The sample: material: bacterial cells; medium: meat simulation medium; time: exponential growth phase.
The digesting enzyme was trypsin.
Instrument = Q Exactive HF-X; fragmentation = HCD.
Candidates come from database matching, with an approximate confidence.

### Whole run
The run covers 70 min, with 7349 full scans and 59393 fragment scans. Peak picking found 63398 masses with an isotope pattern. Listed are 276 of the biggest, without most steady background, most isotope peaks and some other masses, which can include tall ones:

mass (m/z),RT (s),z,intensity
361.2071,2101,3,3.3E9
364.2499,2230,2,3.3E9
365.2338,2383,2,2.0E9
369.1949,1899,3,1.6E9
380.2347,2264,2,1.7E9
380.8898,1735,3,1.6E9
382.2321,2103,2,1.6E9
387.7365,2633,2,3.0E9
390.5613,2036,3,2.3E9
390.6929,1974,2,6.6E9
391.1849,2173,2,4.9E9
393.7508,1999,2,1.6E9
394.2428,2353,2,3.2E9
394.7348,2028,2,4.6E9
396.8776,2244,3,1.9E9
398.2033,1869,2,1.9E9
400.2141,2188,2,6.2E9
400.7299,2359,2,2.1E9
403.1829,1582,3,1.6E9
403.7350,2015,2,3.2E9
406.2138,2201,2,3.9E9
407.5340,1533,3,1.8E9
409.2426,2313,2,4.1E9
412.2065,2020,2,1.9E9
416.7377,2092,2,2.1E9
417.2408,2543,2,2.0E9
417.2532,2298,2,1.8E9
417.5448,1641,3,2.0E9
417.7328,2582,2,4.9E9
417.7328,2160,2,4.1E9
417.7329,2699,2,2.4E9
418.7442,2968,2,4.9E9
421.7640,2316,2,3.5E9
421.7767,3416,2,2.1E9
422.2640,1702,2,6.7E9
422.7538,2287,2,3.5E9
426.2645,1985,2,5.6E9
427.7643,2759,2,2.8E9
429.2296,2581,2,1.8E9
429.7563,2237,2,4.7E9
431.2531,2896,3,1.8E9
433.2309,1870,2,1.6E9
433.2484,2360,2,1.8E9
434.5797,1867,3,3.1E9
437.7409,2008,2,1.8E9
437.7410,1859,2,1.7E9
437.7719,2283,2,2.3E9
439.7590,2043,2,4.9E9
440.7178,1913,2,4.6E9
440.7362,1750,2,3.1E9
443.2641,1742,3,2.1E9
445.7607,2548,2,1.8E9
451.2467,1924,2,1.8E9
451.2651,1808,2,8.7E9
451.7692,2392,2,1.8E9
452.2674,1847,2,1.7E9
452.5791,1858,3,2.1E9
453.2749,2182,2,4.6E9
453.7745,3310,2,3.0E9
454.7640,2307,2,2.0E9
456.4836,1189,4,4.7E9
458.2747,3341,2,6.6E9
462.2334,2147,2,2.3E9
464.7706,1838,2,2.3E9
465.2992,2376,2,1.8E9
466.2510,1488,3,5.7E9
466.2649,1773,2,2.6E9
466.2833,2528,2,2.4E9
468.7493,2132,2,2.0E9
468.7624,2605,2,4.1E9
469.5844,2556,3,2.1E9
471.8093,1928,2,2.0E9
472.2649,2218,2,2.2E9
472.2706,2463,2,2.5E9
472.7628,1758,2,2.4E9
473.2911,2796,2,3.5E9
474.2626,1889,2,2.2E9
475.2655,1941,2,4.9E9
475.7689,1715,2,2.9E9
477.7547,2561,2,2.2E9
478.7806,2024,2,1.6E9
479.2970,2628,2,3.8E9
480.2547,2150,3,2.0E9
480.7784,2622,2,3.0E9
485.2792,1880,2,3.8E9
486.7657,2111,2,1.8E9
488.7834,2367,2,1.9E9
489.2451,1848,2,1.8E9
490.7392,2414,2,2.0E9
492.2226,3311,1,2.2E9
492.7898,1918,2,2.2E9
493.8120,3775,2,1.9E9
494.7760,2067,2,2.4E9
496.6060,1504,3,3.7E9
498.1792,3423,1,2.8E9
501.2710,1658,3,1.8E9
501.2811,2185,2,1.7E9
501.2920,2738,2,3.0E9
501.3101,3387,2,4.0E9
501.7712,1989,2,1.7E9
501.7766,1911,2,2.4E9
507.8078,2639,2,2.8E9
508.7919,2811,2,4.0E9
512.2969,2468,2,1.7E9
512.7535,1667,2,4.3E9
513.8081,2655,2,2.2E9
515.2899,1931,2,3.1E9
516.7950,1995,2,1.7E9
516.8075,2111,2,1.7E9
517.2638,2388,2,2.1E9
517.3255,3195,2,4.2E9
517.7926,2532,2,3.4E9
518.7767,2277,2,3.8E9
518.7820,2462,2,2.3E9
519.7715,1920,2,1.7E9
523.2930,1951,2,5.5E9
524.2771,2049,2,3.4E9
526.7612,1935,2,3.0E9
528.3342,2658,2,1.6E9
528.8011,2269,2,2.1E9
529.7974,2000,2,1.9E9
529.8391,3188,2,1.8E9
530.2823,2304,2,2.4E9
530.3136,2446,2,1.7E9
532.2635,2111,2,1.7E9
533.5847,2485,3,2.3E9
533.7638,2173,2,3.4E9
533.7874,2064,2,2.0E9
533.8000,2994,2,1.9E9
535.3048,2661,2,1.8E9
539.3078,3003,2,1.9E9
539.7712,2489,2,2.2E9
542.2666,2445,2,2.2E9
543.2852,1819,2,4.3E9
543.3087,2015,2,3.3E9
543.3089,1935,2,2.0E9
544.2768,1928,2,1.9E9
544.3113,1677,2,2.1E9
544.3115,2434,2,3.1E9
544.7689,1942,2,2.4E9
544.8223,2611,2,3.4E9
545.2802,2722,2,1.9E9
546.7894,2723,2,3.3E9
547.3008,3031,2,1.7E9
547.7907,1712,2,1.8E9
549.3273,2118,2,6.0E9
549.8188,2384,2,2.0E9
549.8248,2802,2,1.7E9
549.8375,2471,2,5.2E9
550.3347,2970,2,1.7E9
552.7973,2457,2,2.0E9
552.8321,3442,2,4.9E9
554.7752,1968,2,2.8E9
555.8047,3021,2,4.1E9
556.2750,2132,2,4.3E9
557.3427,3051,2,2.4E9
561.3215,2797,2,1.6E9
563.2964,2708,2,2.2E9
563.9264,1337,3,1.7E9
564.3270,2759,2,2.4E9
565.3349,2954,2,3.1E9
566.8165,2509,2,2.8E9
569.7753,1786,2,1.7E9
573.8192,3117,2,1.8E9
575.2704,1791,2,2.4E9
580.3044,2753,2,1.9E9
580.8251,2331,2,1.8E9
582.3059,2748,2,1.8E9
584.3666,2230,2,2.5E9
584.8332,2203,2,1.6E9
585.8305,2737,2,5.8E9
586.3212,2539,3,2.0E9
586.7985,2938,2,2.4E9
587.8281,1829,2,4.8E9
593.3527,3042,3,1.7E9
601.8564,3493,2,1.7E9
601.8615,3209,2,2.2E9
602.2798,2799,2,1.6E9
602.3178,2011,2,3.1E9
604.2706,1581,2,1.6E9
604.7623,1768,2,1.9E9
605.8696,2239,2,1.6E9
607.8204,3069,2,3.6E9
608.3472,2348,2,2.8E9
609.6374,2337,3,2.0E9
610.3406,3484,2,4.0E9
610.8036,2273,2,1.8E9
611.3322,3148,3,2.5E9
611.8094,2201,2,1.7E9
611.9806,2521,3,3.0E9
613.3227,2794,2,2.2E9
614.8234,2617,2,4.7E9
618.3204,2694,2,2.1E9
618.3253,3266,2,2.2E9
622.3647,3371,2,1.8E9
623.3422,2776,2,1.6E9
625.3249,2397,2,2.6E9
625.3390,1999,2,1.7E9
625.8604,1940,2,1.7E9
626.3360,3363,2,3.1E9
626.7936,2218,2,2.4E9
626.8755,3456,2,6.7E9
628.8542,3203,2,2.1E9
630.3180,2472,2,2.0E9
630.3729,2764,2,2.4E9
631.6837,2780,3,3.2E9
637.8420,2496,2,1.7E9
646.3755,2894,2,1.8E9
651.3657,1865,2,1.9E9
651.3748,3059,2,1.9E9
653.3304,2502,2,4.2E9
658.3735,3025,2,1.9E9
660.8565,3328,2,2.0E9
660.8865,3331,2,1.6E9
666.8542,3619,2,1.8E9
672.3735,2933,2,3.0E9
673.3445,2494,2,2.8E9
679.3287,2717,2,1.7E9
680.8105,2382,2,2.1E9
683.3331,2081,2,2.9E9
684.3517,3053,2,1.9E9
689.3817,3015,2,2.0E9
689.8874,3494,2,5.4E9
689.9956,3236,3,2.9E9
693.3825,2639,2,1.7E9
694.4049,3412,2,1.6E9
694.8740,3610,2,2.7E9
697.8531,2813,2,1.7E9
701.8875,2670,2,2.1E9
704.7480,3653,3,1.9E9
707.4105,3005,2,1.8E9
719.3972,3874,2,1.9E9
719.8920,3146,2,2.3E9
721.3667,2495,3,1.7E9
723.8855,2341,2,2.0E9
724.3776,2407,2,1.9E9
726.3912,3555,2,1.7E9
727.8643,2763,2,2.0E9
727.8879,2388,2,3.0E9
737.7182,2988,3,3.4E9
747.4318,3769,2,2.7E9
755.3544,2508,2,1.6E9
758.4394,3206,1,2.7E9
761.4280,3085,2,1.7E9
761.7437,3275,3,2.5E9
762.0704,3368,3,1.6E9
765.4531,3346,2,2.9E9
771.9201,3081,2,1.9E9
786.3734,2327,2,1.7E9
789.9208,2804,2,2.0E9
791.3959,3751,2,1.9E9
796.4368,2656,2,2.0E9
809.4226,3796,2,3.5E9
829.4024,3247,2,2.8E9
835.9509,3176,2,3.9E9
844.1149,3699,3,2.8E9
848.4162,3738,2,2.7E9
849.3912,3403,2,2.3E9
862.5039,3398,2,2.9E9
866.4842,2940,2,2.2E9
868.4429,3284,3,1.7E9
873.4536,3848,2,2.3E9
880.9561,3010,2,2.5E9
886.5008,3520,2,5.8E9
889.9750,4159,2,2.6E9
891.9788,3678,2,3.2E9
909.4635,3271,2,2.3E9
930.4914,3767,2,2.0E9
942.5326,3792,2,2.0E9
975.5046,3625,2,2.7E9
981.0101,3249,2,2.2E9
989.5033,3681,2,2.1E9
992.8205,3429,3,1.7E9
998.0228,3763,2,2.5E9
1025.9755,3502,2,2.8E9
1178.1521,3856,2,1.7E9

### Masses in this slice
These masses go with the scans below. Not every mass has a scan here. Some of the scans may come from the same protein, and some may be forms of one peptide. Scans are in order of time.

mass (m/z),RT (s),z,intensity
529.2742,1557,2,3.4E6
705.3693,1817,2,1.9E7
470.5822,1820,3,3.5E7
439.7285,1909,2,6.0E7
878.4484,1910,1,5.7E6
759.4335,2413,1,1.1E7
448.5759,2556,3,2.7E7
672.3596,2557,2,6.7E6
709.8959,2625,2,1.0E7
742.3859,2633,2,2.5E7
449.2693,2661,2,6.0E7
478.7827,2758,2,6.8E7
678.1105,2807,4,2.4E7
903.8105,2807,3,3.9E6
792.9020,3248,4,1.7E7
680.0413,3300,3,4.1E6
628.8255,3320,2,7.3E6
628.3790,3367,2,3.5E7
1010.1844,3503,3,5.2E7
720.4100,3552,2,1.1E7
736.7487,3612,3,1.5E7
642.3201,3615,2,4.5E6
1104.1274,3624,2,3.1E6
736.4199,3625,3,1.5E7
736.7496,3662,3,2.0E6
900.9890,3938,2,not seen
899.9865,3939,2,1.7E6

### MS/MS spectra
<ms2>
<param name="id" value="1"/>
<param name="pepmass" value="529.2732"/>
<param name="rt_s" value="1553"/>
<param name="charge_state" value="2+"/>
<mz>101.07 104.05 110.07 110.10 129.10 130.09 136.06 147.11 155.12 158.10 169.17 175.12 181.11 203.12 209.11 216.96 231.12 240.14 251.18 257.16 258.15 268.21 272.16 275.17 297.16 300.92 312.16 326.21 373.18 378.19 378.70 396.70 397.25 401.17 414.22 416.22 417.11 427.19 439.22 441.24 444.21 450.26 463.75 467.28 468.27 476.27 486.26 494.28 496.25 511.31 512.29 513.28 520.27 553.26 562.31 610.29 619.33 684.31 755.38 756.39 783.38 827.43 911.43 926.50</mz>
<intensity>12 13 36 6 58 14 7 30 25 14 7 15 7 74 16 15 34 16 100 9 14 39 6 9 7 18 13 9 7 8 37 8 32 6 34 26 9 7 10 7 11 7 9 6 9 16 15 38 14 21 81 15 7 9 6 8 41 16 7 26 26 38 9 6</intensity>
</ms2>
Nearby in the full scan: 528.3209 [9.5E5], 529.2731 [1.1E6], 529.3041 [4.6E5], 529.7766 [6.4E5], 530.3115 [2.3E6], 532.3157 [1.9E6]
Putative peptide: MVAHGMGVQK 0.99
Explained peaks: a2+ 203.12, y1-H2O+ 129.10, y6+ 619.33, y8+ 827.43, y7++ 378.70, imm(H) 110.07, b2+ 231.12, y8++ 414.22, y1+ 147.11, y7+ 756.39, b8+ 783.38, b7+ 684.31, y1-NH3+ 130.09, y2-NH3+ 258.15, b5+ 496.25, imm(M) 104.05, imm(Q) 101.07, b4+ 439.22, y9++ 463.75, y2+ 275.17, y2-H2O+ 257.16, b9+ 911.43, a8+ 755.38, precursor-H2O++ 520.27, y5+ 562.31, y9+ 926.50

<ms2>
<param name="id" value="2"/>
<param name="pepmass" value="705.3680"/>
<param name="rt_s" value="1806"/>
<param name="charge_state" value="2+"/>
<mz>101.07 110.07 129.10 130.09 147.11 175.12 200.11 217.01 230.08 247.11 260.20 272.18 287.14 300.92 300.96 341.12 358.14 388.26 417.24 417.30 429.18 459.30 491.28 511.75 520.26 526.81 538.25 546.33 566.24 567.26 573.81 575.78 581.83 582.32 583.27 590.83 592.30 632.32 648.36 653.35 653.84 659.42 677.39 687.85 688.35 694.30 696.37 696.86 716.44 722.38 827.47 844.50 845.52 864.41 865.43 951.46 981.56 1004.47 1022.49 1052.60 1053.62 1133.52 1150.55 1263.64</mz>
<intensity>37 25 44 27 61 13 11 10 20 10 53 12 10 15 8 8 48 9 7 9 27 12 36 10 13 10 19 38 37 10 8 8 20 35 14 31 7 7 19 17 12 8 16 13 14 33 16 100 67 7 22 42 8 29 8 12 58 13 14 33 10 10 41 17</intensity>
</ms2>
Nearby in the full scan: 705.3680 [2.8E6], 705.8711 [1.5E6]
Putative peptide: NDQAHQGLSAQLK 0.99
Explained peaks: precursor-NH3++ 696.86, y7+ 716.44, y1+ 147.11, y9+ 981.56, y2+ 260.20, b3+ 358.14, y1-H2O+ 129.10, y8+ 844.50, b11+ 1150.55, y5+ 546.33, imm(Q) 101.07, b5+ 566.24, y9++ 491.28, y11-NH3++ 582.32, b6+ 694.30, y10+ 1052.60, y11++ 590.83, b8+ 864.41, y1-NH3+ 130.09, b4+ 429.18, imm(H) 110.07, y8-NH3+ 827.47, b2+ 230.08, y11-H2O++ 581.83, a5+ 538.25, y12++ 648.36, b12+ 1263.64, precursor-H2O++ 696.37, b10-H2O+ 1004.47, y4+ 459.30, internal QA 200.11, b11-NH3++ 567.26, internal SAQ 287.14, y10++ 526.81, b10++ 511.75, b11-NH3+ 1133.52, y3+ 388.26, b11++ 575.78, y6+ 659.42, b3-NH3+ 341.12, b12++ 632.32

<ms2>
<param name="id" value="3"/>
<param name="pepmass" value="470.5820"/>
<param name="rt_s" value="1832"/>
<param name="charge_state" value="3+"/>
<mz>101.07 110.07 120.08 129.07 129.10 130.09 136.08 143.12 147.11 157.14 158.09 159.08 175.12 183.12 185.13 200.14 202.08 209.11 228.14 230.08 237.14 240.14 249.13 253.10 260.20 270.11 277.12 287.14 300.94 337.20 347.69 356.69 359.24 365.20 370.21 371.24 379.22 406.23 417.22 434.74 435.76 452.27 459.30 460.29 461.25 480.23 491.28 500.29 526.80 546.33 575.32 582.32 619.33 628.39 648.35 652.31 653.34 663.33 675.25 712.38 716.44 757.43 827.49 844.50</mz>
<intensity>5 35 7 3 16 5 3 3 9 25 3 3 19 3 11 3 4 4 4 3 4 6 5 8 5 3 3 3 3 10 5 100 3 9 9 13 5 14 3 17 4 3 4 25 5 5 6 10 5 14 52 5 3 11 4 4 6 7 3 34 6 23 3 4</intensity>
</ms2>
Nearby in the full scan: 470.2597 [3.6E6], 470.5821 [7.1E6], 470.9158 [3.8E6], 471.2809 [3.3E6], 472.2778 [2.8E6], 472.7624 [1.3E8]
Same neutral mass as scan 2, at another charge and at about the same time. Shared peaks include scan 2's y2+, y4+, y5+, y7+, y8+, y9++, y10++ and y12++.
Putative peptide: NDQAHQGLSAQLK 0.99
Explained peaks: imm(H) 110.07, y1-H2O+ 129.10, y5+ 546.33, y1+ 147.11, y9++ 491.28, y7+ 716.44, imm(Q) 101.07, y10++ 526.80, y1-NH3+ 130.09, y11-NH3++ 582.32, y2+ 260.20, y8+ 844.50, y4+ 459.30, y12++ 648.35, a2+ 202.08, b2+ 230.08

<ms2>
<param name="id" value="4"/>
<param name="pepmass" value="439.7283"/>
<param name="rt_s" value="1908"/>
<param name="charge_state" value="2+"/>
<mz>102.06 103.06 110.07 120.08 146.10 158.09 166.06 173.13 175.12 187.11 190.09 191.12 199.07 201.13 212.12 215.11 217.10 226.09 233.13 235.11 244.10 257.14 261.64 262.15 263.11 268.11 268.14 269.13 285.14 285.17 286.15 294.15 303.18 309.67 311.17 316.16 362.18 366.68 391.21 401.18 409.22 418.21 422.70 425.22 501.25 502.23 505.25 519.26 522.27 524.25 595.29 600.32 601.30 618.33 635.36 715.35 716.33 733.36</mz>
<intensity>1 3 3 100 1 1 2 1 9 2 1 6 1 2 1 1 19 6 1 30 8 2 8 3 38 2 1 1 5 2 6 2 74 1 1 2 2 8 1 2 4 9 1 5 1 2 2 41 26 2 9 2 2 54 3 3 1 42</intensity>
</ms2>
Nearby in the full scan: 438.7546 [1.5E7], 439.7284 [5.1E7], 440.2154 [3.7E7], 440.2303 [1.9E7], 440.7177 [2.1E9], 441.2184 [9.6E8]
Putative peptide: ENLPYSR 0.99
Explained peaks: y5-NH3+ 618.33, y4+ 522.27, y1+ 175.12, b2+ 244.10, y4++ 261.64, b2-H2O+ 226.09, y3+ 425.22, y5+ 635.36, y2+ 262.15, y4-NH3+ 505.25, y1-NH3+ 158.09, a1+ 102.06, y5-NH3++ 309.67
Probable co-eluting peptide: FDVTDQR, 2+, precursor 440.72. Ions: b2+ 263.11, y2+ 303.18, b3+ 362.18, y3+ 418.21, y4+ 519.26, y6+ 733.36

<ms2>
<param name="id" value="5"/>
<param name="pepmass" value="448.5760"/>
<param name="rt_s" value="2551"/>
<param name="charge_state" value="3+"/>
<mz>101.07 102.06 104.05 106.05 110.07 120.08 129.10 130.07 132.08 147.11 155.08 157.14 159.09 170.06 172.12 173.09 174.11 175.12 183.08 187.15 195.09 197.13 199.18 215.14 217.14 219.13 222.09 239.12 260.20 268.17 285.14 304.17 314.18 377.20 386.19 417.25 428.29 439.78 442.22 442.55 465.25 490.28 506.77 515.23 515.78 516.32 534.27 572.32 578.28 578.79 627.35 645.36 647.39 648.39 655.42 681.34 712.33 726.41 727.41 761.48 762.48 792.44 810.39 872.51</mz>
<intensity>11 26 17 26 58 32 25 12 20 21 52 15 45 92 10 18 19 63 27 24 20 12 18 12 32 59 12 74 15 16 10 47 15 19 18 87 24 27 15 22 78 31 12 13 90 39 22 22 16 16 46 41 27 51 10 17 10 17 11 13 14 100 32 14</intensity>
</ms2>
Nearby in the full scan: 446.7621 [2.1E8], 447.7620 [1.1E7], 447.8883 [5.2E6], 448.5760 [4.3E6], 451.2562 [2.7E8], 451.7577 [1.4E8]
Putative peptide: EAITHFEVIER 0.99
Explained peaks: y6+ 792.44, y8++ 515.78, y3+ 417.25, y7++ 465.25, internal TH 239.12, y1+ 175.12, imm(H) 110.07, y2+ 304.17, y5+ 645.36, y4+ 516.32, b7-H2O+ 810.39, imm(F) 120.08, b2-H2O+ 183.08, a1+ 102.06, internal IT-CO 187.15, y9++ 572.32, b5-H2O+ 534.27, a2+ 173.09, internal THF 386.19, b6-H2O+ 681.34, b3+ 314.18, internal THFE 515.23, internal IT-H2O 197.13, y8-H2O++ 506.77, internal IT 215.14, internal HF 285.14

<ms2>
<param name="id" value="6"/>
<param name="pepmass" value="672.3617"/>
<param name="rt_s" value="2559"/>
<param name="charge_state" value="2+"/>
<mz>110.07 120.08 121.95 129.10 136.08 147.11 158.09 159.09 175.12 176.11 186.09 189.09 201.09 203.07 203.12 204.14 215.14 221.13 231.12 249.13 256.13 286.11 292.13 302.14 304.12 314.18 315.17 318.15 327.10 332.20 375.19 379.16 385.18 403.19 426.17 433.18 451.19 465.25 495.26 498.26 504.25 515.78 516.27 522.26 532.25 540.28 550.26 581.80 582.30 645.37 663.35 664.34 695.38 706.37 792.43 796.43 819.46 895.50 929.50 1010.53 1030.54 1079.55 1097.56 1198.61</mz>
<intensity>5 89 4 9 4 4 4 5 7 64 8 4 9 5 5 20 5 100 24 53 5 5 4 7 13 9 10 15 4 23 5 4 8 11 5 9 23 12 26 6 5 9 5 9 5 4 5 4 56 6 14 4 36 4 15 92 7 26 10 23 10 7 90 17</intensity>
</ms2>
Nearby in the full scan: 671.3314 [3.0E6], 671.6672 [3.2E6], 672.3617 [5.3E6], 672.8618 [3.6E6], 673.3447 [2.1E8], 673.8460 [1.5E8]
The same neutral mass as scan 5, in a different charge state and at about the same time. Shared peaks include that scan's y1+, y5+, y6+, y7++ and y8++.
Putative peptide: EAITHFEVIER 0.99
Explained peaks: imm(F) 120.08, y6+ 792.43, precursor-H2O++ 663.35, y7++ 465.25, y7+ 929.50, y8+ 1030.54, y8++ 515.78, y5-H2O++ 314.18, b2+ 201.09, y1+ 175.12, y5+ 645.37, imm(H) 110.07, y1-NH3+ 158.09
Probable co-eluting peptide: FTSDVTLSYQGK, 2+, precursor 673.34. Ions: y1+ 147.11, y2+ 204.14, b2+ 249.13, y3+ 332.20, b4+ 451.19, y4+ 495.26, b5+ 550.26, y5+ 582.30, y6+ 695.38, y7+ 796.43, y8+ 895.50, y9+ 1010.53, y10+ 1097.56, y11+ 1198.61

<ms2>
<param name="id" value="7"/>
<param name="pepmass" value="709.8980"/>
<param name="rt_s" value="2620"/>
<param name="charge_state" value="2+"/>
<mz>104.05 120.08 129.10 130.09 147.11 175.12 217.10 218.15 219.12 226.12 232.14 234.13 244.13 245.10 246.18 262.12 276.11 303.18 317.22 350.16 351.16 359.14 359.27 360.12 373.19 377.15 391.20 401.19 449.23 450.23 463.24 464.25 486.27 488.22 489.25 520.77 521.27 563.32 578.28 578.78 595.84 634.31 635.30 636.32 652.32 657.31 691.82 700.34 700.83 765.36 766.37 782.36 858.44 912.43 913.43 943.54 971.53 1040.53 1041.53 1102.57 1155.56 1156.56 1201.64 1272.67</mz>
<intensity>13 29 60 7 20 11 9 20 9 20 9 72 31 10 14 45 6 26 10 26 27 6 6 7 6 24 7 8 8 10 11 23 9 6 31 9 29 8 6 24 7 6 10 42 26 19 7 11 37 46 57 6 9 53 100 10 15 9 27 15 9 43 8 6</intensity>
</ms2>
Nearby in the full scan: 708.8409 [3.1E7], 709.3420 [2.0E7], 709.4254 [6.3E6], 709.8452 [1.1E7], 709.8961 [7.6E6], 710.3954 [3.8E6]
Putative peptide: IDRDTSGLLMVAK 0.90
Explained peaks: y1-H2O+ 129.10, y1+ 147.11, y2+ 218.15, b9+ 971.53, b10+ 1102.57, imm(M) 104.05, y3+ 317.22, b8+ 858.44, b9++ 486.27, b11+ 1201.64, y1-NH3+ 130.09, y11++ 595.84, b12+ 1272.67

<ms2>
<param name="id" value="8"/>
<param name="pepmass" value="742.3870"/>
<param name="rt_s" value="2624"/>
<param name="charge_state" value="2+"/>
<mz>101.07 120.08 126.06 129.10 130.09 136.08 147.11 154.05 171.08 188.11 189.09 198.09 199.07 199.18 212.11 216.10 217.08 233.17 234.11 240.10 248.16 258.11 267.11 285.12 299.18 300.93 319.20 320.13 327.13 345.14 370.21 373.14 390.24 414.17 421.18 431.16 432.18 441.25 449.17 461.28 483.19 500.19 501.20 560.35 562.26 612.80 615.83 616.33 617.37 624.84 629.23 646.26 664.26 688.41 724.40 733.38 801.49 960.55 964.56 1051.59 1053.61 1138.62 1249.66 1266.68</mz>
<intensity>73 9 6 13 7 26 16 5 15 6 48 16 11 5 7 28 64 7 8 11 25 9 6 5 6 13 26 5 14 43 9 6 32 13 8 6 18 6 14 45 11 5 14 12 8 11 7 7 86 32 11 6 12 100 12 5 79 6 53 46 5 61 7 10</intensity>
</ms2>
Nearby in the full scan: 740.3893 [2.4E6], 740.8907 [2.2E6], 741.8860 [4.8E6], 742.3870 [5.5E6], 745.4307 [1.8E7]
Putative peptide: no peptide assigned

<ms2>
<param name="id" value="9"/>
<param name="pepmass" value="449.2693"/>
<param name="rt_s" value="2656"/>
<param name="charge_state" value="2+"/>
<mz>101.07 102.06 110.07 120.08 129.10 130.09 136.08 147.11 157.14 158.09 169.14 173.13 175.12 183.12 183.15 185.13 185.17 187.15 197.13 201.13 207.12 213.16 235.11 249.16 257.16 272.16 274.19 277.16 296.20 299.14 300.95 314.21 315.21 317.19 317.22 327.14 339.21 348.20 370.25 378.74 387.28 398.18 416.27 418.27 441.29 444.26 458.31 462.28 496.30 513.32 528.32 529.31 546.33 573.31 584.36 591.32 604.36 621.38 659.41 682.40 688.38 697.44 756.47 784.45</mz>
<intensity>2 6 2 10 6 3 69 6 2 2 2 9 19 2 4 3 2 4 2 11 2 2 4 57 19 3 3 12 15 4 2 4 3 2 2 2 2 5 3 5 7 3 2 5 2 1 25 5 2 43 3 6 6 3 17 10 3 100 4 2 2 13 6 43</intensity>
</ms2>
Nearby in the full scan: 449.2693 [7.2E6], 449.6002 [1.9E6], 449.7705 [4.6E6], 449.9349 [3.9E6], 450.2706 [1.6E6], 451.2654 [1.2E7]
Putative peptide: IYYALVR 0.99
Explained peaks: y5+ 621.38, imm(Y) 136.08, a2+ 249.16, y6+ 784.45, y4+ 458.31, y2-NH3+ 257.16, y1+ 175.12, b2+ 277.16, y3+ 387.28, internal YAL 348.20, internal YA 235.11, y3-NH3+ 370.25, y2+ 274.19, y5-NH3+ 604.36, internal AL 185.13, internal YYA 398.18, internal AL-CO 157.14, internal YA-CO 207.12, internal LV 213.16, y1-NH3+ 158.09, y4-NH3+ 441.29, internal LV-CO 185.17
Probable co-eluting peptide: KSVFEPLQTGIK, 3+, precursor 449.60. Ions: y1+ 147.11, b3+ 315.21, y3+ 317.22, y4+ 418.27, b4+ 462.28, y5+ 546.33, b5+ 591.32, y6+ 659.41, b6+ 688.38, y7+ 756.47

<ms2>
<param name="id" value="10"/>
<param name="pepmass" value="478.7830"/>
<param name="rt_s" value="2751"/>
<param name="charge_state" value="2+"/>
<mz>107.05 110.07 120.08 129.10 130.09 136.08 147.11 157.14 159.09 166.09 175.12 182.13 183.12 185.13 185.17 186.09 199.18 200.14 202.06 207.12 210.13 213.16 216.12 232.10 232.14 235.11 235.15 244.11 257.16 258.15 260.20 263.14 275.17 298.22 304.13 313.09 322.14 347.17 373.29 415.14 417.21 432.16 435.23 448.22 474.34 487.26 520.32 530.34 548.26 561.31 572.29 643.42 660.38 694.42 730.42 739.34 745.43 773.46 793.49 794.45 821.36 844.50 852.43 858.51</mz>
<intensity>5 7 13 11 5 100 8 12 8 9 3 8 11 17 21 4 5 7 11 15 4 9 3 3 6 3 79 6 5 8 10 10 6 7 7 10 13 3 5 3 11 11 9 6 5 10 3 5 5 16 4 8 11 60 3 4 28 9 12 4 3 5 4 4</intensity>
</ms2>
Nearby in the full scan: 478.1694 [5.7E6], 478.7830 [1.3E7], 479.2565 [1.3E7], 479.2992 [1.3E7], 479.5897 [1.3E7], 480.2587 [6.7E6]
Putative peptide: YVGYTLLK 0.99
Explained peaks: imm(Y) 136.08, a2+ 235.15, y6+ 694.42, internal GYT 322.14, y7+ 793.49, y1-H2O+ 129.10, b2+ 263.14, y2+ 260.20, internal GYTL 435.23, y1+ 147.11, internal GYT-H2O 304.13, y3+ 373.29, y4+ 474.34, y1-NH3+ 130.09

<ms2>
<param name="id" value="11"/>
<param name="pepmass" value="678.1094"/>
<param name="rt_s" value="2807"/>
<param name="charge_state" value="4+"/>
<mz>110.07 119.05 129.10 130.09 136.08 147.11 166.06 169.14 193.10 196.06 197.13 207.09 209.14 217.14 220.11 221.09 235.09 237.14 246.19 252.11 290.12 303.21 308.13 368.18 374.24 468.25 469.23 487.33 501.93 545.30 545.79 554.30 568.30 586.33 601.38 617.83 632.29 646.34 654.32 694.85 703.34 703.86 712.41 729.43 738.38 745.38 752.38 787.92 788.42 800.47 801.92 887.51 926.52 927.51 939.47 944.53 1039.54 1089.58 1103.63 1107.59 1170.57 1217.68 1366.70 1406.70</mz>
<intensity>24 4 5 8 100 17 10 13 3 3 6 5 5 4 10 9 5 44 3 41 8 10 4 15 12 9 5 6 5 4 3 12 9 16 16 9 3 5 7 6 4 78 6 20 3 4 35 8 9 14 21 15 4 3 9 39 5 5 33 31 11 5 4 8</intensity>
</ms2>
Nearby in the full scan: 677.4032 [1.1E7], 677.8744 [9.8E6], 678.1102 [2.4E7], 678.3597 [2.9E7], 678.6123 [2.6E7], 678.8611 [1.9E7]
Putative peptide: VHMTYIGHPVVGDPVYGSAQNLAGVK 0.99
Explained peaks: imm(Y) 136.08, b13++ 703.86, b2+ 237.14, y10+ 944.53, b14++ 752.38, y11+ 1107.59, imm(H) 110.07, b15++ 801.92, y7+ 729.43, y1+ 147.11, y6+ 601.38, y9+ 887.51, b3+ 368.18, y8+ 800.47, internal PV-CO 169.14, y11++ 554.30, y4+ 374.24, y3+ 303.21, internal PVVGD 468.25, b8+ 939.47, b11++ 617.83, b10++ 568.30, internal YG 221.09, y16++ isotope 788.42, b13+ 1406.70, y1-NH3+ 130.09, y16++ 787.92, internal YGS-H2O 290.12, y5+ 487.33, y7-NH3+ 712.41, b13-H2O++ 694.85, internal PV 197.13, b4+ 469.23, b12++ 646.34, b14+++ 501.93, y11-H2O+ 1089.58, y1-H2O+ 129.10, a2+ 209.14, y10-H2O+ 926.52, y11-H2O++ 545.30, b6+ 745.38, internal YGS 308.13, internal YG-CO 193.10, y11-NH3++ 545.79, y15++ 738.38, b5+ 632.29, y2+ 246.19, y10-NH3+ 927.51

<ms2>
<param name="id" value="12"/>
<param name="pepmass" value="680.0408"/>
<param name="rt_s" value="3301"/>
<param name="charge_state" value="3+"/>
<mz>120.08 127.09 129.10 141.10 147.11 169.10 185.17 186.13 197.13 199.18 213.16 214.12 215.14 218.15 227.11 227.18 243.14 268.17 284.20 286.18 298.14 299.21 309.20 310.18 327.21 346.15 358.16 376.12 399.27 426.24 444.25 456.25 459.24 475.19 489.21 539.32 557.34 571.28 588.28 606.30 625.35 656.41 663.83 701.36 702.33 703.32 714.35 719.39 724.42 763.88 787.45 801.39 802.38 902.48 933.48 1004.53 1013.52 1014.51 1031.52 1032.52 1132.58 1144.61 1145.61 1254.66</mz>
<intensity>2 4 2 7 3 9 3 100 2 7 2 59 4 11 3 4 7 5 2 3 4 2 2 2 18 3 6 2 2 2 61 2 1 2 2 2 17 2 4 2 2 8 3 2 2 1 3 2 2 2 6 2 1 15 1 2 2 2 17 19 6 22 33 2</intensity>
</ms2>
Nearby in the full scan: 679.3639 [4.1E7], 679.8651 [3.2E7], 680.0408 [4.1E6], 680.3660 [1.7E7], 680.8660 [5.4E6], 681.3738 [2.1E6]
Putative peptide: LTALIVTSN[Deamidated]GDEVVEALHR 0.80
Explained peaks: b3-H2O+ 268.17, b2+ 215.14, y12++ 663.83, y13++ 714.35, b3+ 286.18, y6+ 724.42, b4+ 399.27, b2-H2O+ 197.13, y14++ 763.88, y5+ 625.35

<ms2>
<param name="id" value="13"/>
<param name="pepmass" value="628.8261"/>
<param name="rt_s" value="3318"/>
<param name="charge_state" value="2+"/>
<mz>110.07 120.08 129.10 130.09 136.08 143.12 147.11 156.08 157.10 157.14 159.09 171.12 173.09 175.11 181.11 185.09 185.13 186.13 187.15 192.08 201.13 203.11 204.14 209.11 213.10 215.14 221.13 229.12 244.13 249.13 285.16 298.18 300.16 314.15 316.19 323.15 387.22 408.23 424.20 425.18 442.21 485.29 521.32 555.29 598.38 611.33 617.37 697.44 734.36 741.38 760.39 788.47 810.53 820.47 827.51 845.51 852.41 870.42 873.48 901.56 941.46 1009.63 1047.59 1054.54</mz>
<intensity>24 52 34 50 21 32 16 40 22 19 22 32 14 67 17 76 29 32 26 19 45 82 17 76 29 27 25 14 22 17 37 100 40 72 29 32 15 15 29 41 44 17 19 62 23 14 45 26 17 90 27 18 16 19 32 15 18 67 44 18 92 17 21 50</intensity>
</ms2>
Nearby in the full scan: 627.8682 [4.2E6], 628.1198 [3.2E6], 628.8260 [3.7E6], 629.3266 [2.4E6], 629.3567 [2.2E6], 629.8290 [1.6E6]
Putative peptide: TTLAEWLQTGH 0.99
Explained peaks: b3-H2O+ 298.18, y8+ 941.46, y6+ 741.38, b2+ 203.11, b2-H2O+ 185.09, y3+ 314.15, a2+ 175.11, y7+ 870.42, y5+ 555.29, y9+ 1054.54, y4+ 442.21, y4-NH3+ 425.18, y1+ 156.08, y2+ 213.10, b3+ 316.19, internal LA 185.13, y4-H2O+ 424.20, internal TL 215.14, internal TL-CO 187.15, imm(H) 110.07, imm(W) 159.09, internal LA-CO 157.14, y7-H2O+ 852.41

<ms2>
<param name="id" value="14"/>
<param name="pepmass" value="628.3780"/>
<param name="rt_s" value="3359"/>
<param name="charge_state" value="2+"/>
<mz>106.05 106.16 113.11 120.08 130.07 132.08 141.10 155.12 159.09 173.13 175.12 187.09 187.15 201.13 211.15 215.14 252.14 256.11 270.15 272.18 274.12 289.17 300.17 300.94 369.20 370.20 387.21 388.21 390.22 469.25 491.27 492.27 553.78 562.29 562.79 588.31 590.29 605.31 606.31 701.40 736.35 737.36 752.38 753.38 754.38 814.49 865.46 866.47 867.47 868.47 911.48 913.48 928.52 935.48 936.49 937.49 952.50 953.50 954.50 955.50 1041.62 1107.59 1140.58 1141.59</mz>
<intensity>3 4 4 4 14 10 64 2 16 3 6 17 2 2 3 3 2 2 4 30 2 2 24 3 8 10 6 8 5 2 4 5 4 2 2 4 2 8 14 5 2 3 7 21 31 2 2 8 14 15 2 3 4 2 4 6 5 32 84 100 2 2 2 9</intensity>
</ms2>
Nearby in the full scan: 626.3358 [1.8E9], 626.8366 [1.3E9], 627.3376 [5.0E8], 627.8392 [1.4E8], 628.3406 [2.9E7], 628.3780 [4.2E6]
Putative peptide: ITINIIDQIGR 0.90
Explained peaks: y1+ 175.12, y6+ 701.40, y8+ 928.52, y5+ 588.31, b2+ 215.14, a2+ 187.15, y7+ 814.49, y9+ 1041.62

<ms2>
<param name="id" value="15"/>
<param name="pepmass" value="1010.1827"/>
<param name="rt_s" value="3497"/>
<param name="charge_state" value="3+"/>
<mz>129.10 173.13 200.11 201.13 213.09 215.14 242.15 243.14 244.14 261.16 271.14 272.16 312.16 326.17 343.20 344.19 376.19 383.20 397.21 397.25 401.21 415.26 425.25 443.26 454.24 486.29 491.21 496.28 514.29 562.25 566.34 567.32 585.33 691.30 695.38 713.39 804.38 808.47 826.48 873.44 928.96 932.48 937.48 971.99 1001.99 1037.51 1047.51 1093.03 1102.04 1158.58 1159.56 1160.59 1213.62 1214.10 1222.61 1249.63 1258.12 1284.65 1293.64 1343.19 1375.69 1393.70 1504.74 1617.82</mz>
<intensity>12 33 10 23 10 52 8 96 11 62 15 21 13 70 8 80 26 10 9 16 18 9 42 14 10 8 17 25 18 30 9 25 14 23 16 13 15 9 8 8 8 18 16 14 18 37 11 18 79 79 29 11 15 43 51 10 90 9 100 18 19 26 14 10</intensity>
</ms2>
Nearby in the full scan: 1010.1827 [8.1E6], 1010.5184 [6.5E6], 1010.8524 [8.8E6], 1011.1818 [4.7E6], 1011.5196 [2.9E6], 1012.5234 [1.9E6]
Putative peptide: LETVAAQIEAEQQLESQLDKLEADDNK 0.99
Explained peaks: y23++ 1293.64, b2+ 243.14, y22++ 1258.12, b3+ 344.19, y19++ 1102.04, y20++ 1158.58, b3-H2O+ 326.17, y2+ 261.16, a2+ 215.14, y21++ 1222.61, y21-NH3++ 1214.10, b4-H2O+ 425.25, y18++ 1037.51, internal TV-CO 173.13, y5+ 562.25, y25++ 1393.70, y3+ 376.19, b5-H2O+ 496.28, b6-H2O+ 567.32, internal TV 201.13, y6+ 691.30, internal TVA 272.16, y12+ 1375.69, y19-H2O++ 1093.03, b5+ 514.29, y8+ 932.48, internal ETVA 401.21, y24++ 1343.19, y17++ 1001.99, y4+ 491.21, y16++ 937.48, b7-H2O+ 695.38, y7+ 804.38, internal AAQ 271.14, y21-H2O++ 1213.62, b4+ 443.26, y13+ 1504.74, b6+ 585.33, b7+ 713.39, y1-H2O+ 129.10, y9+ 1047.51, y2-NH3+ 244.14, y10+ 1160.59, y14+ 1617.82, y22-NH3++ 1249.63, internal AQ 200.11, a4+ 415.26, y23-H2O++ 1284.65, b8-H2O+ 808.47, b8+ 826.48, internal QI 242.15, y16-NH3++ 928.96, internal TVAA 343.20, y15++ 873.44

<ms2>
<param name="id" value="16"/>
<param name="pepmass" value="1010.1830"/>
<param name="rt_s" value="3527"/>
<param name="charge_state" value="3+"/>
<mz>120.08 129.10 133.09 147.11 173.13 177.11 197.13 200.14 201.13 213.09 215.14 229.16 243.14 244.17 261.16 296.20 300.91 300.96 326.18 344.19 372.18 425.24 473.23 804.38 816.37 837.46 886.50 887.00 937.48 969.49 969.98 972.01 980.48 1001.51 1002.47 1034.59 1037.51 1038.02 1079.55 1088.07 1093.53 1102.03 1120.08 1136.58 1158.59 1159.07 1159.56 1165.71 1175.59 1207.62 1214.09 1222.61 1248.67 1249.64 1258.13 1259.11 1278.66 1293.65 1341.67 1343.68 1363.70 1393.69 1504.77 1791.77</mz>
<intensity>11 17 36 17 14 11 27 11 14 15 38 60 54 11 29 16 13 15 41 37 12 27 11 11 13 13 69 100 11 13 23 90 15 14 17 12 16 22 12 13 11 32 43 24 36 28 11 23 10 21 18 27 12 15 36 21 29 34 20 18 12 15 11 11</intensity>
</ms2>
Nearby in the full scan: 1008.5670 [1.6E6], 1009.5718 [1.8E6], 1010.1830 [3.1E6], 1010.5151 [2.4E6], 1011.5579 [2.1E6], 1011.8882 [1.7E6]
Same precursor as scan 15 and at about the same time. Recurring here: that scan's y7+, y18++, y19++, y20++, y21++, y22++, y23++ and y25++.
Putative peptide: LETVAAQIEAEQQLESQLDKLEADDNK 0.90
Explained peaks: b2+ 243.14, b3-H2O+ 326.18, a2+ 215.14, b3+ 344.19, y20++ 1158.59, y22++ 1258.13, y23++ 1293.65, y19++ 1102.03, y2+ 261.16, b4-H2O+ 425.24, y21++ 1222.61, y18++ isotope 1038.02, y21-NH3++ 1214.09, y1-H2O+ 129.10, y1+ 147.11, y18++ 1037.51, y25++ 1393.69, y19-NH3++ 1093.53, y7+ 804.38

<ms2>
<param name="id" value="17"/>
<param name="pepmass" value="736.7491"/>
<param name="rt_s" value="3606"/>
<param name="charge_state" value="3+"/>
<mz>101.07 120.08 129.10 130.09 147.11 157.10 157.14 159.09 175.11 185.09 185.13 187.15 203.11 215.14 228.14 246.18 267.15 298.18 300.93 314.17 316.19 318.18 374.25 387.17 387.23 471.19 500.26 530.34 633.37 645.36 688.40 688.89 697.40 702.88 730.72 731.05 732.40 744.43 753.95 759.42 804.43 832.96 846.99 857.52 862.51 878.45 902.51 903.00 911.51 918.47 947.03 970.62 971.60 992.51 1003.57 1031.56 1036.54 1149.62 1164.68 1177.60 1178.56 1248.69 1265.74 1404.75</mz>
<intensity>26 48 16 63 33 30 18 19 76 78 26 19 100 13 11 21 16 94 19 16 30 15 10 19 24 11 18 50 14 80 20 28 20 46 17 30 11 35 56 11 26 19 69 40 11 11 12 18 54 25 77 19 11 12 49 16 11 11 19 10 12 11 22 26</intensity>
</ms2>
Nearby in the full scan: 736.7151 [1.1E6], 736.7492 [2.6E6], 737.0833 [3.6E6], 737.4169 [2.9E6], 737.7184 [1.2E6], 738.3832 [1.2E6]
Compared with scan 13, this peptide measures about 951.59 Da heavier. Shared peaks include that scan's b2+ and b3+. Moved by the same mass: scan 13's y2+ to 1164.68 (y11+ here), y3+ to 1265.74 (y12+ here).
Putative peptide: TTLAEWLQTGHILVN[Deamidated]GVQVK 0.99
Explained peaks: b2+ 203.11, b3-H2O+ 298.18, y6+ 645.36, b2-H2O+ 185.09, y17++ 947.03, a2+ 175.11, y15++ 846.99, y1-NH3+ 130.09, y14++ 753.95, y16++ 911.51, y5+ 530.34, y18++ 1003.57, y8+ 857.52, y7+ 744.43, y1+ 147.11, internal GV 157.10, b3+ 316.19, y13-NH3++ 688.89, internal LA 185.13, imm(Q) 101.07, b4+ 387.23, y12+ 1265.74, y2+ 246.18, y13-H2O++ 688.40, y13++ 697.40, internal AEW 387.17, internal TL-CO 187.15, imm(W) 159.09, y11+ 1164.68, internal LA-CO 157.14, internal LAEW 500.26, internal LAE 314.17, y1-H2O+ 129.10, b19++ 1031.56, y12++ 633.37, internal TL 215.14, y16-H2O++ 902.51, internal VQ 228.14

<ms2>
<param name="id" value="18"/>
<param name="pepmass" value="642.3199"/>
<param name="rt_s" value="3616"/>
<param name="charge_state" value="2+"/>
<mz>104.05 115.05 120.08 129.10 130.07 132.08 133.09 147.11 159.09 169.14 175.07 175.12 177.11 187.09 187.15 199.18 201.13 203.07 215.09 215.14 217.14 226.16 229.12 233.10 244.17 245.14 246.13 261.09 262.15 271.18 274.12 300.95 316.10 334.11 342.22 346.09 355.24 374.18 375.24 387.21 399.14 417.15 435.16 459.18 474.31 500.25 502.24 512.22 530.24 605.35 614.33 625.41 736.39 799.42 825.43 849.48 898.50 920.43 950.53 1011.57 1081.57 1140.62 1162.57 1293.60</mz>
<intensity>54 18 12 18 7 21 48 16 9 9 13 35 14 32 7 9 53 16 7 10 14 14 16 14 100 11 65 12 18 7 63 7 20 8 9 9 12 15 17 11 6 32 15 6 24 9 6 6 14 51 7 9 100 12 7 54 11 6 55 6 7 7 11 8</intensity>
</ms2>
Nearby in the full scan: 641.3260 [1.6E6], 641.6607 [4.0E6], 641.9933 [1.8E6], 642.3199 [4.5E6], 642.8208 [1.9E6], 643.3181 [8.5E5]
Putative peptide: DSMTLMMVLSR 0.99
Explained peaks: y6+ 736.39, y8+ 950.53, imm(M) 104.05, y7+ 849.48, internal LS 201.13, y5+ 605.35, y1+ 175.12, b4-H2O+ 417.15, y4+ 474.31, b3-H2O+ 316.10, y2+ 262.15, y3+ 375.24, b2+ 203.07, b4+ 435.16, internal MT 233.10, internal LM-CO 217.14, b5-H2O+ 530.24, a2+ 175.07, internal LM 245.14, internal TL 215.14, b3+ 334.11, internal MT-H2O 215.09, y9+ 1081.57, internal TL-CO 187.15

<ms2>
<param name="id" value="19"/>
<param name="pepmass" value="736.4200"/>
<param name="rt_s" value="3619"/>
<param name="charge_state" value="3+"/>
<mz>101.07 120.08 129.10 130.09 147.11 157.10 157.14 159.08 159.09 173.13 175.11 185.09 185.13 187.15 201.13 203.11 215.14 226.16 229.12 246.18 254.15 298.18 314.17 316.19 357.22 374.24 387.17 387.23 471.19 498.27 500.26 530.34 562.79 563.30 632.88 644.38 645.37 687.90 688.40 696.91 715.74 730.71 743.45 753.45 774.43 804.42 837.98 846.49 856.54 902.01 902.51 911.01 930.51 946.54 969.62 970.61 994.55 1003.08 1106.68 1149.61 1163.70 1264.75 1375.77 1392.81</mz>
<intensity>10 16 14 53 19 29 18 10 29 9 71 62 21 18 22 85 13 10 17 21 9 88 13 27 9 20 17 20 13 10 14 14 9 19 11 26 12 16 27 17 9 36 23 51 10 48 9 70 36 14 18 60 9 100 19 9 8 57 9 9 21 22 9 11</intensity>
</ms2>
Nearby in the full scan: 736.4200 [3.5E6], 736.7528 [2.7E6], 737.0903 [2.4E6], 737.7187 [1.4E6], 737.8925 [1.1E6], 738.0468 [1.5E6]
Against scan 17, the neutral mass is about 0.99 Da lighter. Recurring here: that scan's b2+, b3+, b4+, y1+, y2+ and y5+. Shifted by that mass: that scan's y6+ to 644.38, y7+ to 743.45, y8+ to 856.54, y11+ to 1163.70, y12+ to 1264.75.
Putative peptide: TTLAEWLQTGHILVNGVQVK 0.99
Explained peaks: y17++ 946.54, b3-H2O+ 298.18, b2+ 203.11, a2+ 175.11, y15++ 846.49, b2-H2O+ 185.09, y16++ 911.01, y18++ 1003.08, y1-NH3+ 130.09, y14++ 753.45, y8+ 856.54, internal GV 157.10, imm(W) 159.09, y13-NH3++ 688.40, b3+ 316.19, y6+ 644.38, y7+ 743.45, y12+ 1264.75, y2+ 246.18, internal LA 185.13, y11+ 1163.70, b4+ 387.23, y3+ 374.24, y1+ 147.11, y9+ 969.62, y16-NH3++ 902.51, internal LA-CO 157.14, internal TL-CO 187.15, internal AEW 387.17, y13++ 696.91, y13-H2O++ 687.90, y16-H2O++ 902.01, y1-H2O+ 129.10, internal LAEW 500.26, y5+ 530.34, internal TL 215.14, internal LAE 314.17, y13+ 1392.81, y12++ 632.88, imm(Q) 101.07, internal TG 159.08, y10+ 1106.68, y15-NH3++ 837.98, y3-NH3+ 357.22, y13-NH3+ 1375.77, y18-NH3++ 994.55

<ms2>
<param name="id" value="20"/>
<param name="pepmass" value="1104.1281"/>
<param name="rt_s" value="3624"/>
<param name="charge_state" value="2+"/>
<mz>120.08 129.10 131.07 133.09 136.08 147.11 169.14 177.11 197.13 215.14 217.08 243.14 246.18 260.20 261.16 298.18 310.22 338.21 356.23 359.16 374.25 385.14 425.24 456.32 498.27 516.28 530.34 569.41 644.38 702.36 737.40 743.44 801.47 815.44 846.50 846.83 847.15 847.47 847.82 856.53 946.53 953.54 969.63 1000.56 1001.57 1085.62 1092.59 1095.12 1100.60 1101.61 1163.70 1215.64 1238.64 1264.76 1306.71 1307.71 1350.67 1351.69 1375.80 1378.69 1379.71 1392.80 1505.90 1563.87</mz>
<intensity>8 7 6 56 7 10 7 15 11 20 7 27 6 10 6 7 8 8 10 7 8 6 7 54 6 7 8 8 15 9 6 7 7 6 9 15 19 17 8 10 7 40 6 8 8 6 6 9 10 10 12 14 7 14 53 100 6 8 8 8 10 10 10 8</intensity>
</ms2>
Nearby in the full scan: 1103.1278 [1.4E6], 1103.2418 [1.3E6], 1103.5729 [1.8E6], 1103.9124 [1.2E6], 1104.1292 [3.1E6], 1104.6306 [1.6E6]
The same neutral mass as scan 19, at another charge and at about the same time. Shared peaks include scan 19's y7+, y8+, y9+, y11+, y12+, y13+, y15++ and y17++.
Putative peptide: TTLAEWLQTGHILVNGVQVK 0.98
Explained peaks: y6+ 644.38, y12+ 1264.76, y11+ 1163.70, y13+ 1392.80, y14+ 1505.90, y8+ 856.53, y1+ 147.11, b6+ 702.36, y15++ 846.50, precursor-H2O++ 1095.12, y5+ 530.34, y13-NH3+ 1375.80, b14+ 1563.87, y3+ 374.25, b12+ 1351.69, y1-H2O+ 129.10, y7+ 743.44, b11+ 1238.64, b5+ 516.28, b3-H2O+ 298.18, y17++ 946.53, y2+ 246.18, b7+ 815.44, y9+ 969.63

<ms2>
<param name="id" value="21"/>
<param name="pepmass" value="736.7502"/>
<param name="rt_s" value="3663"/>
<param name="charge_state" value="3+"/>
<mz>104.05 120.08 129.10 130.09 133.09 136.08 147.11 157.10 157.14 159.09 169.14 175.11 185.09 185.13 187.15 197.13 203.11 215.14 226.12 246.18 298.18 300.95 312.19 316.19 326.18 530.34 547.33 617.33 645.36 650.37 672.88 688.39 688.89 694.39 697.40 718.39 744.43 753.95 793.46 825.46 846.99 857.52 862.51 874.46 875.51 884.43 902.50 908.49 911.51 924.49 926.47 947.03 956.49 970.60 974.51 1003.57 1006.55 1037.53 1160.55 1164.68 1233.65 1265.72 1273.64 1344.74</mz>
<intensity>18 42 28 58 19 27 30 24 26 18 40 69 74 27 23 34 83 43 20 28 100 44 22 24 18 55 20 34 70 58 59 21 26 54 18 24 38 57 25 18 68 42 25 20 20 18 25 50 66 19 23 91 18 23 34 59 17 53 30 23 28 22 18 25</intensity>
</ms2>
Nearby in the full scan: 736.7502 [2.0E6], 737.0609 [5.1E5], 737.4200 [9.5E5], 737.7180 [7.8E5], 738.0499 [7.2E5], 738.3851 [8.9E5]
Same precursor as scan 17. Shared peaks include scan 17's y8+, y11+, y13++, y14++, y15++, y16++, y17++ and y18++.
Putative peptide: TTLAEWLQTGHILVN[Deamidated]GVQVK 0.99
Explained peaks: b3-H2O+ 298.18, y17++ 947.03, b2+ 203.11, b2-H2O+ 185.09, y6+ 645.36, a2+ 175.11, y15++ 846.99, y16++ 911.51, y18++ 1003.57, y1-NH3+ 130.09, y14++ 753.95, y5+ 530.34, internal TL 215.14, y8+ 857.52, y7+ 744.43, internal TL-H2O 197.13, y1+ 147.11, y1-H2O+ 129.10, y2+ 246.18, internal LA 185.13, internal LA-CO 157.14, y13-NH3++ 688.89, y16-H2O++ 902.50, internal GV 157.10, b3+ 316.19, y9+ 970.60, internal TL-CO 187.15, y11+ 1164.68, b8-NH3+ 926.47, y13-H2O++ 688.39, y13++ 697.40, imm(W) 159.09

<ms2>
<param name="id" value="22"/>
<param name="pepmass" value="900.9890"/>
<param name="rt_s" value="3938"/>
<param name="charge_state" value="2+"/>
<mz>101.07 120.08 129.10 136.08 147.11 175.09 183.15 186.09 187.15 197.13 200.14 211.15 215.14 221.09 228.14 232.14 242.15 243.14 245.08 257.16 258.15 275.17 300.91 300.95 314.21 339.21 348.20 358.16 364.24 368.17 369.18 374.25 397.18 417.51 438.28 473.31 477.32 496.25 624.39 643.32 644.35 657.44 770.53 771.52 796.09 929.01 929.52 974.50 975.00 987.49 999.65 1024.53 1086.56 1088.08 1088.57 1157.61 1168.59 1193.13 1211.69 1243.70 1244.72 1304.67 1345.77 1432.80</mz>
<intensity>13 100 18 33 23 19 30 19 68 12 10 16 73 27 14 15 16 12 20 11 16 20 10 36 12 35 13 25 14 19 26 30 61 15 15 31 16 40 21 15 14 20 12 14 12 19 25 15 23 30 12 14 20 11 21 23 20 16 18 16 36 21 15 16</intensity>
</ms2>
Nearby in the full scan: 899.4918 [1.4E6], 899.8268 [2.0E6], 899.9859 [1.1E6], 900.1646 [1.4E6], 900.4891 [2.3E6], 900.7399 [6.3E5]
Putative peptide: YGFSTGGMDIIALVVQK with an M+2 precursor 0.99
Explained peaks: imm(F) 120.08, imm(Y) 136.08, y4+ 473.31, y3+ 374.25, b2+ 221.09, y1+ 147.11, y6+ 657.44, y2+ 275.17, b3+ 368.17, y1-H2O+ 129.10, y2-NH3+ 258.15, imm(Q) 101.07, y7+ 770.53, y2-H2O+ 257.16

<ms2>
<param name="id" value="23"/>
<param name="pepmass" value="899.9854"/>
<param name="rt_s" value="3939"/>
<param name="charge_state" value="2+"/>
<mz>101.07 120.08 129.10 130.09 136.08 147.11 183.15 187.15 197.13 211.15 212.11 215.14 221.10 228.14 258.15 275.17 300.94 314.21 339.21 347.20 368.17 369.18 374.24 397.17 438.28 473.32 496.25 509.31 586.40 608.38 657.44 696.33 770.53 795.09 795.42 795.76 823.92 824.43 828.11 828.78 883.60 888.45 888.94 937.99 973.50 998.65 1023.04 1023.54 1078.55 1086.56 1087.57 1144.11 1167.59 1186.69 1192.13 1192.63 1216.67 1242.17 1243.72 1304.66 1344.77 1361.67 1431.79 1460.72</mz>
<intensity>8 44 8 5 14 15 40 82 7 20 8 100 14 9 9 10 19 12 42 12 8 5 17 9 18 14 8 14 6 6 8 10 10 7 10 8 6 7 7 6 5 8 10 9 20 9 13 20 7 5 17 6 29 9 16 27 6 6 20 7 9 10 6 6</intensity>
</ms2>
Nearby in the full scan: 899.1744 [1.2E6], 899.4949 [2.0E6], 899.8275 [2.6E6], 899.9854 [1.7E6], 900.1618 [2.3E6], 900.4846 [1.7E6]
Putative peptide: YGFSTGGMDIIALVVQK 0.99
Explained peaks: imm(F) 120.08, y12+ 1243.72, y3+ 374.24, y1+ 147.11, imm(Y) 136.08, b2+ 221.10, y4+ 473.32, y2+ 275.17, y7+ 770.53, y13+ 1344.77, y2-NH3+ 258.15, y11+ 1186.69, y9+ 998.65, imm(Q) 101.07, y6+ 657.44, b3+ 368.17, y1-H2O+ 129.10, y5+ 586.40, y14+ 1431.79, y8+ 883.60, y1-NH3+ 130.09
Probable co-eluting peptide: TIVPIQVAVESVVGHPQFVSFDAEK, 3+, precursor 899.49. Ions: b2+ 215.14, b3+ 314.21, y3+ 347.20, y6+ 696.33, y10+ 1167.59, y12+ 1361.67

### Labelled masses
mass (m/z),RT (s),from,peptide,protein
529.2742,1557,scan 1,MVAHGMGVQK,atpB
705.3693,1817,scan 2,NDQAHQGLSAQLK,Pseudouridine synthase (A0A9Q3SXQ6)
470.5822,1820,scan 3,NDQAHQGLSAQLK,Pseudouridine synthase (A0A9Q3SXQ6)
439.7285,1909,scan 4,ENLPYSR,Pseudouridine synthase (A0A9Q3SXQ6)
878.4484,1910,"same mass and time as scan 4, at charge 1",ENLPYSR,Pseudouridine synthase (A0A9Q3SXQ6)
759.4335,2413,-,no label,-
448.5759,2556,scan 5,EAITHFEVIER,Pseudouridine synthase (A0A9Q3SXQ6)
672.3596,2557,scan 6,EAITHFEVIER,Pseudouridine synthase (A0A9Q3SXQ6)
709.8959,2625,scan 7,IDRDTSGLLMVAK,Pseudouridine synthase (A0A9Q3SXQ6)
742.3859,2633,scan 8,no label,-
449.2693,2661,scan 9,IYYALVR,Pseudouridine synthase (A0A9Q3SXQ6)
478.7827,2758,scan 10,YVGYTLLK,Pseudouridine synthase (A0A9Q3SXQ6)
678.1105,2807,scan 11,VHMTYIGHPVVGDPVYGSAQNLAGVK,Pseudouridine synthase (A0A9Q3SXQ6)
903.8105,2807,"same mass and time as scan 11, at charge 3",VHMTYIGHPVVGDPVYGSAQNLAGVK,Pseudouridine synthase (A0A9Q3SXQ6)
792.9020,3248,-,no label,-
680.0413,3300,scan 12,LTALIVTSN[Deamidated]GDEVVEALHR (uncertain),"Membrane protein (A0ABP2B6T4), if the peptide is right"
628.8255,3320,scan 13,TTLAEWLQTGH,Pseudouridine synthase (A0A9Q3SXQ6)
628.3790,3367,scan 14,ITINIIDQIGR,Pseudouridine synthase (A0A9Q3SXQ6)
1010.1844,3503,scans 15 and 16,LETVAAQIEAEQQLESQLDKLEADDNK,Membrane protein (A0ABP2B6T4)
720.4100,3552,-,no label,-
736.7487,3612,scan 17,TTLAEWLQTGHILVN[Deamidated]GVQVK,Pseudouridine synthase (A0A9Q3SXQ6)
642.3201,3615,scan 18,DSMTLMMVLSR,Membrane protein (A0ABP2B6T4)
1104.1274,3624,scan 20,TTLAEWLQTGHILVNGVQVK,Pseudouridine synthase (A0A9Q3SXQ6)
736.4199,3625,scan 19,TTLAEWLQTGHILVNGVQVK,Pseudouridine synthase (A0A9Q3SXQ6)
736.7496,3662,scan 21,TTLAEWLQTGHILVN[Deamidated]GVQVK,Pseudouridine synthase (A0A9Q3SXQ6)
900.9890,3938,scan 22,YGFSTGGMDIIALVVQK with an M+2 precursor,Membrane protein (A0ABP2B6T4)
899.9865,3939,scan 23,YGFSTGGMDIIALVVQK,Membrane protein (A0ABP2B6T4)

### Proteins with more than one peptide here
- Scans 2, 3, 4, 5, 6, 7, 9, 10, 11, 13, 14, 17, 19, 20 and 21: 10 peptides of Pseudouridine synthase (C122C_0330, A0A9Q3SXQ6). These scans cover residues 5-15, 23-49, 135-160, 167-173, 205-223 and 236-261 of its 308 residues.
- Scans 15, 16, 18, 22 and 23: 3 peptides of Membrane protein (C122C_0337, A0ABP2B6T4). These scans cover residues 135-151, 242-252 and 301-327 of its 327 residues. Scan 12 may belong here too.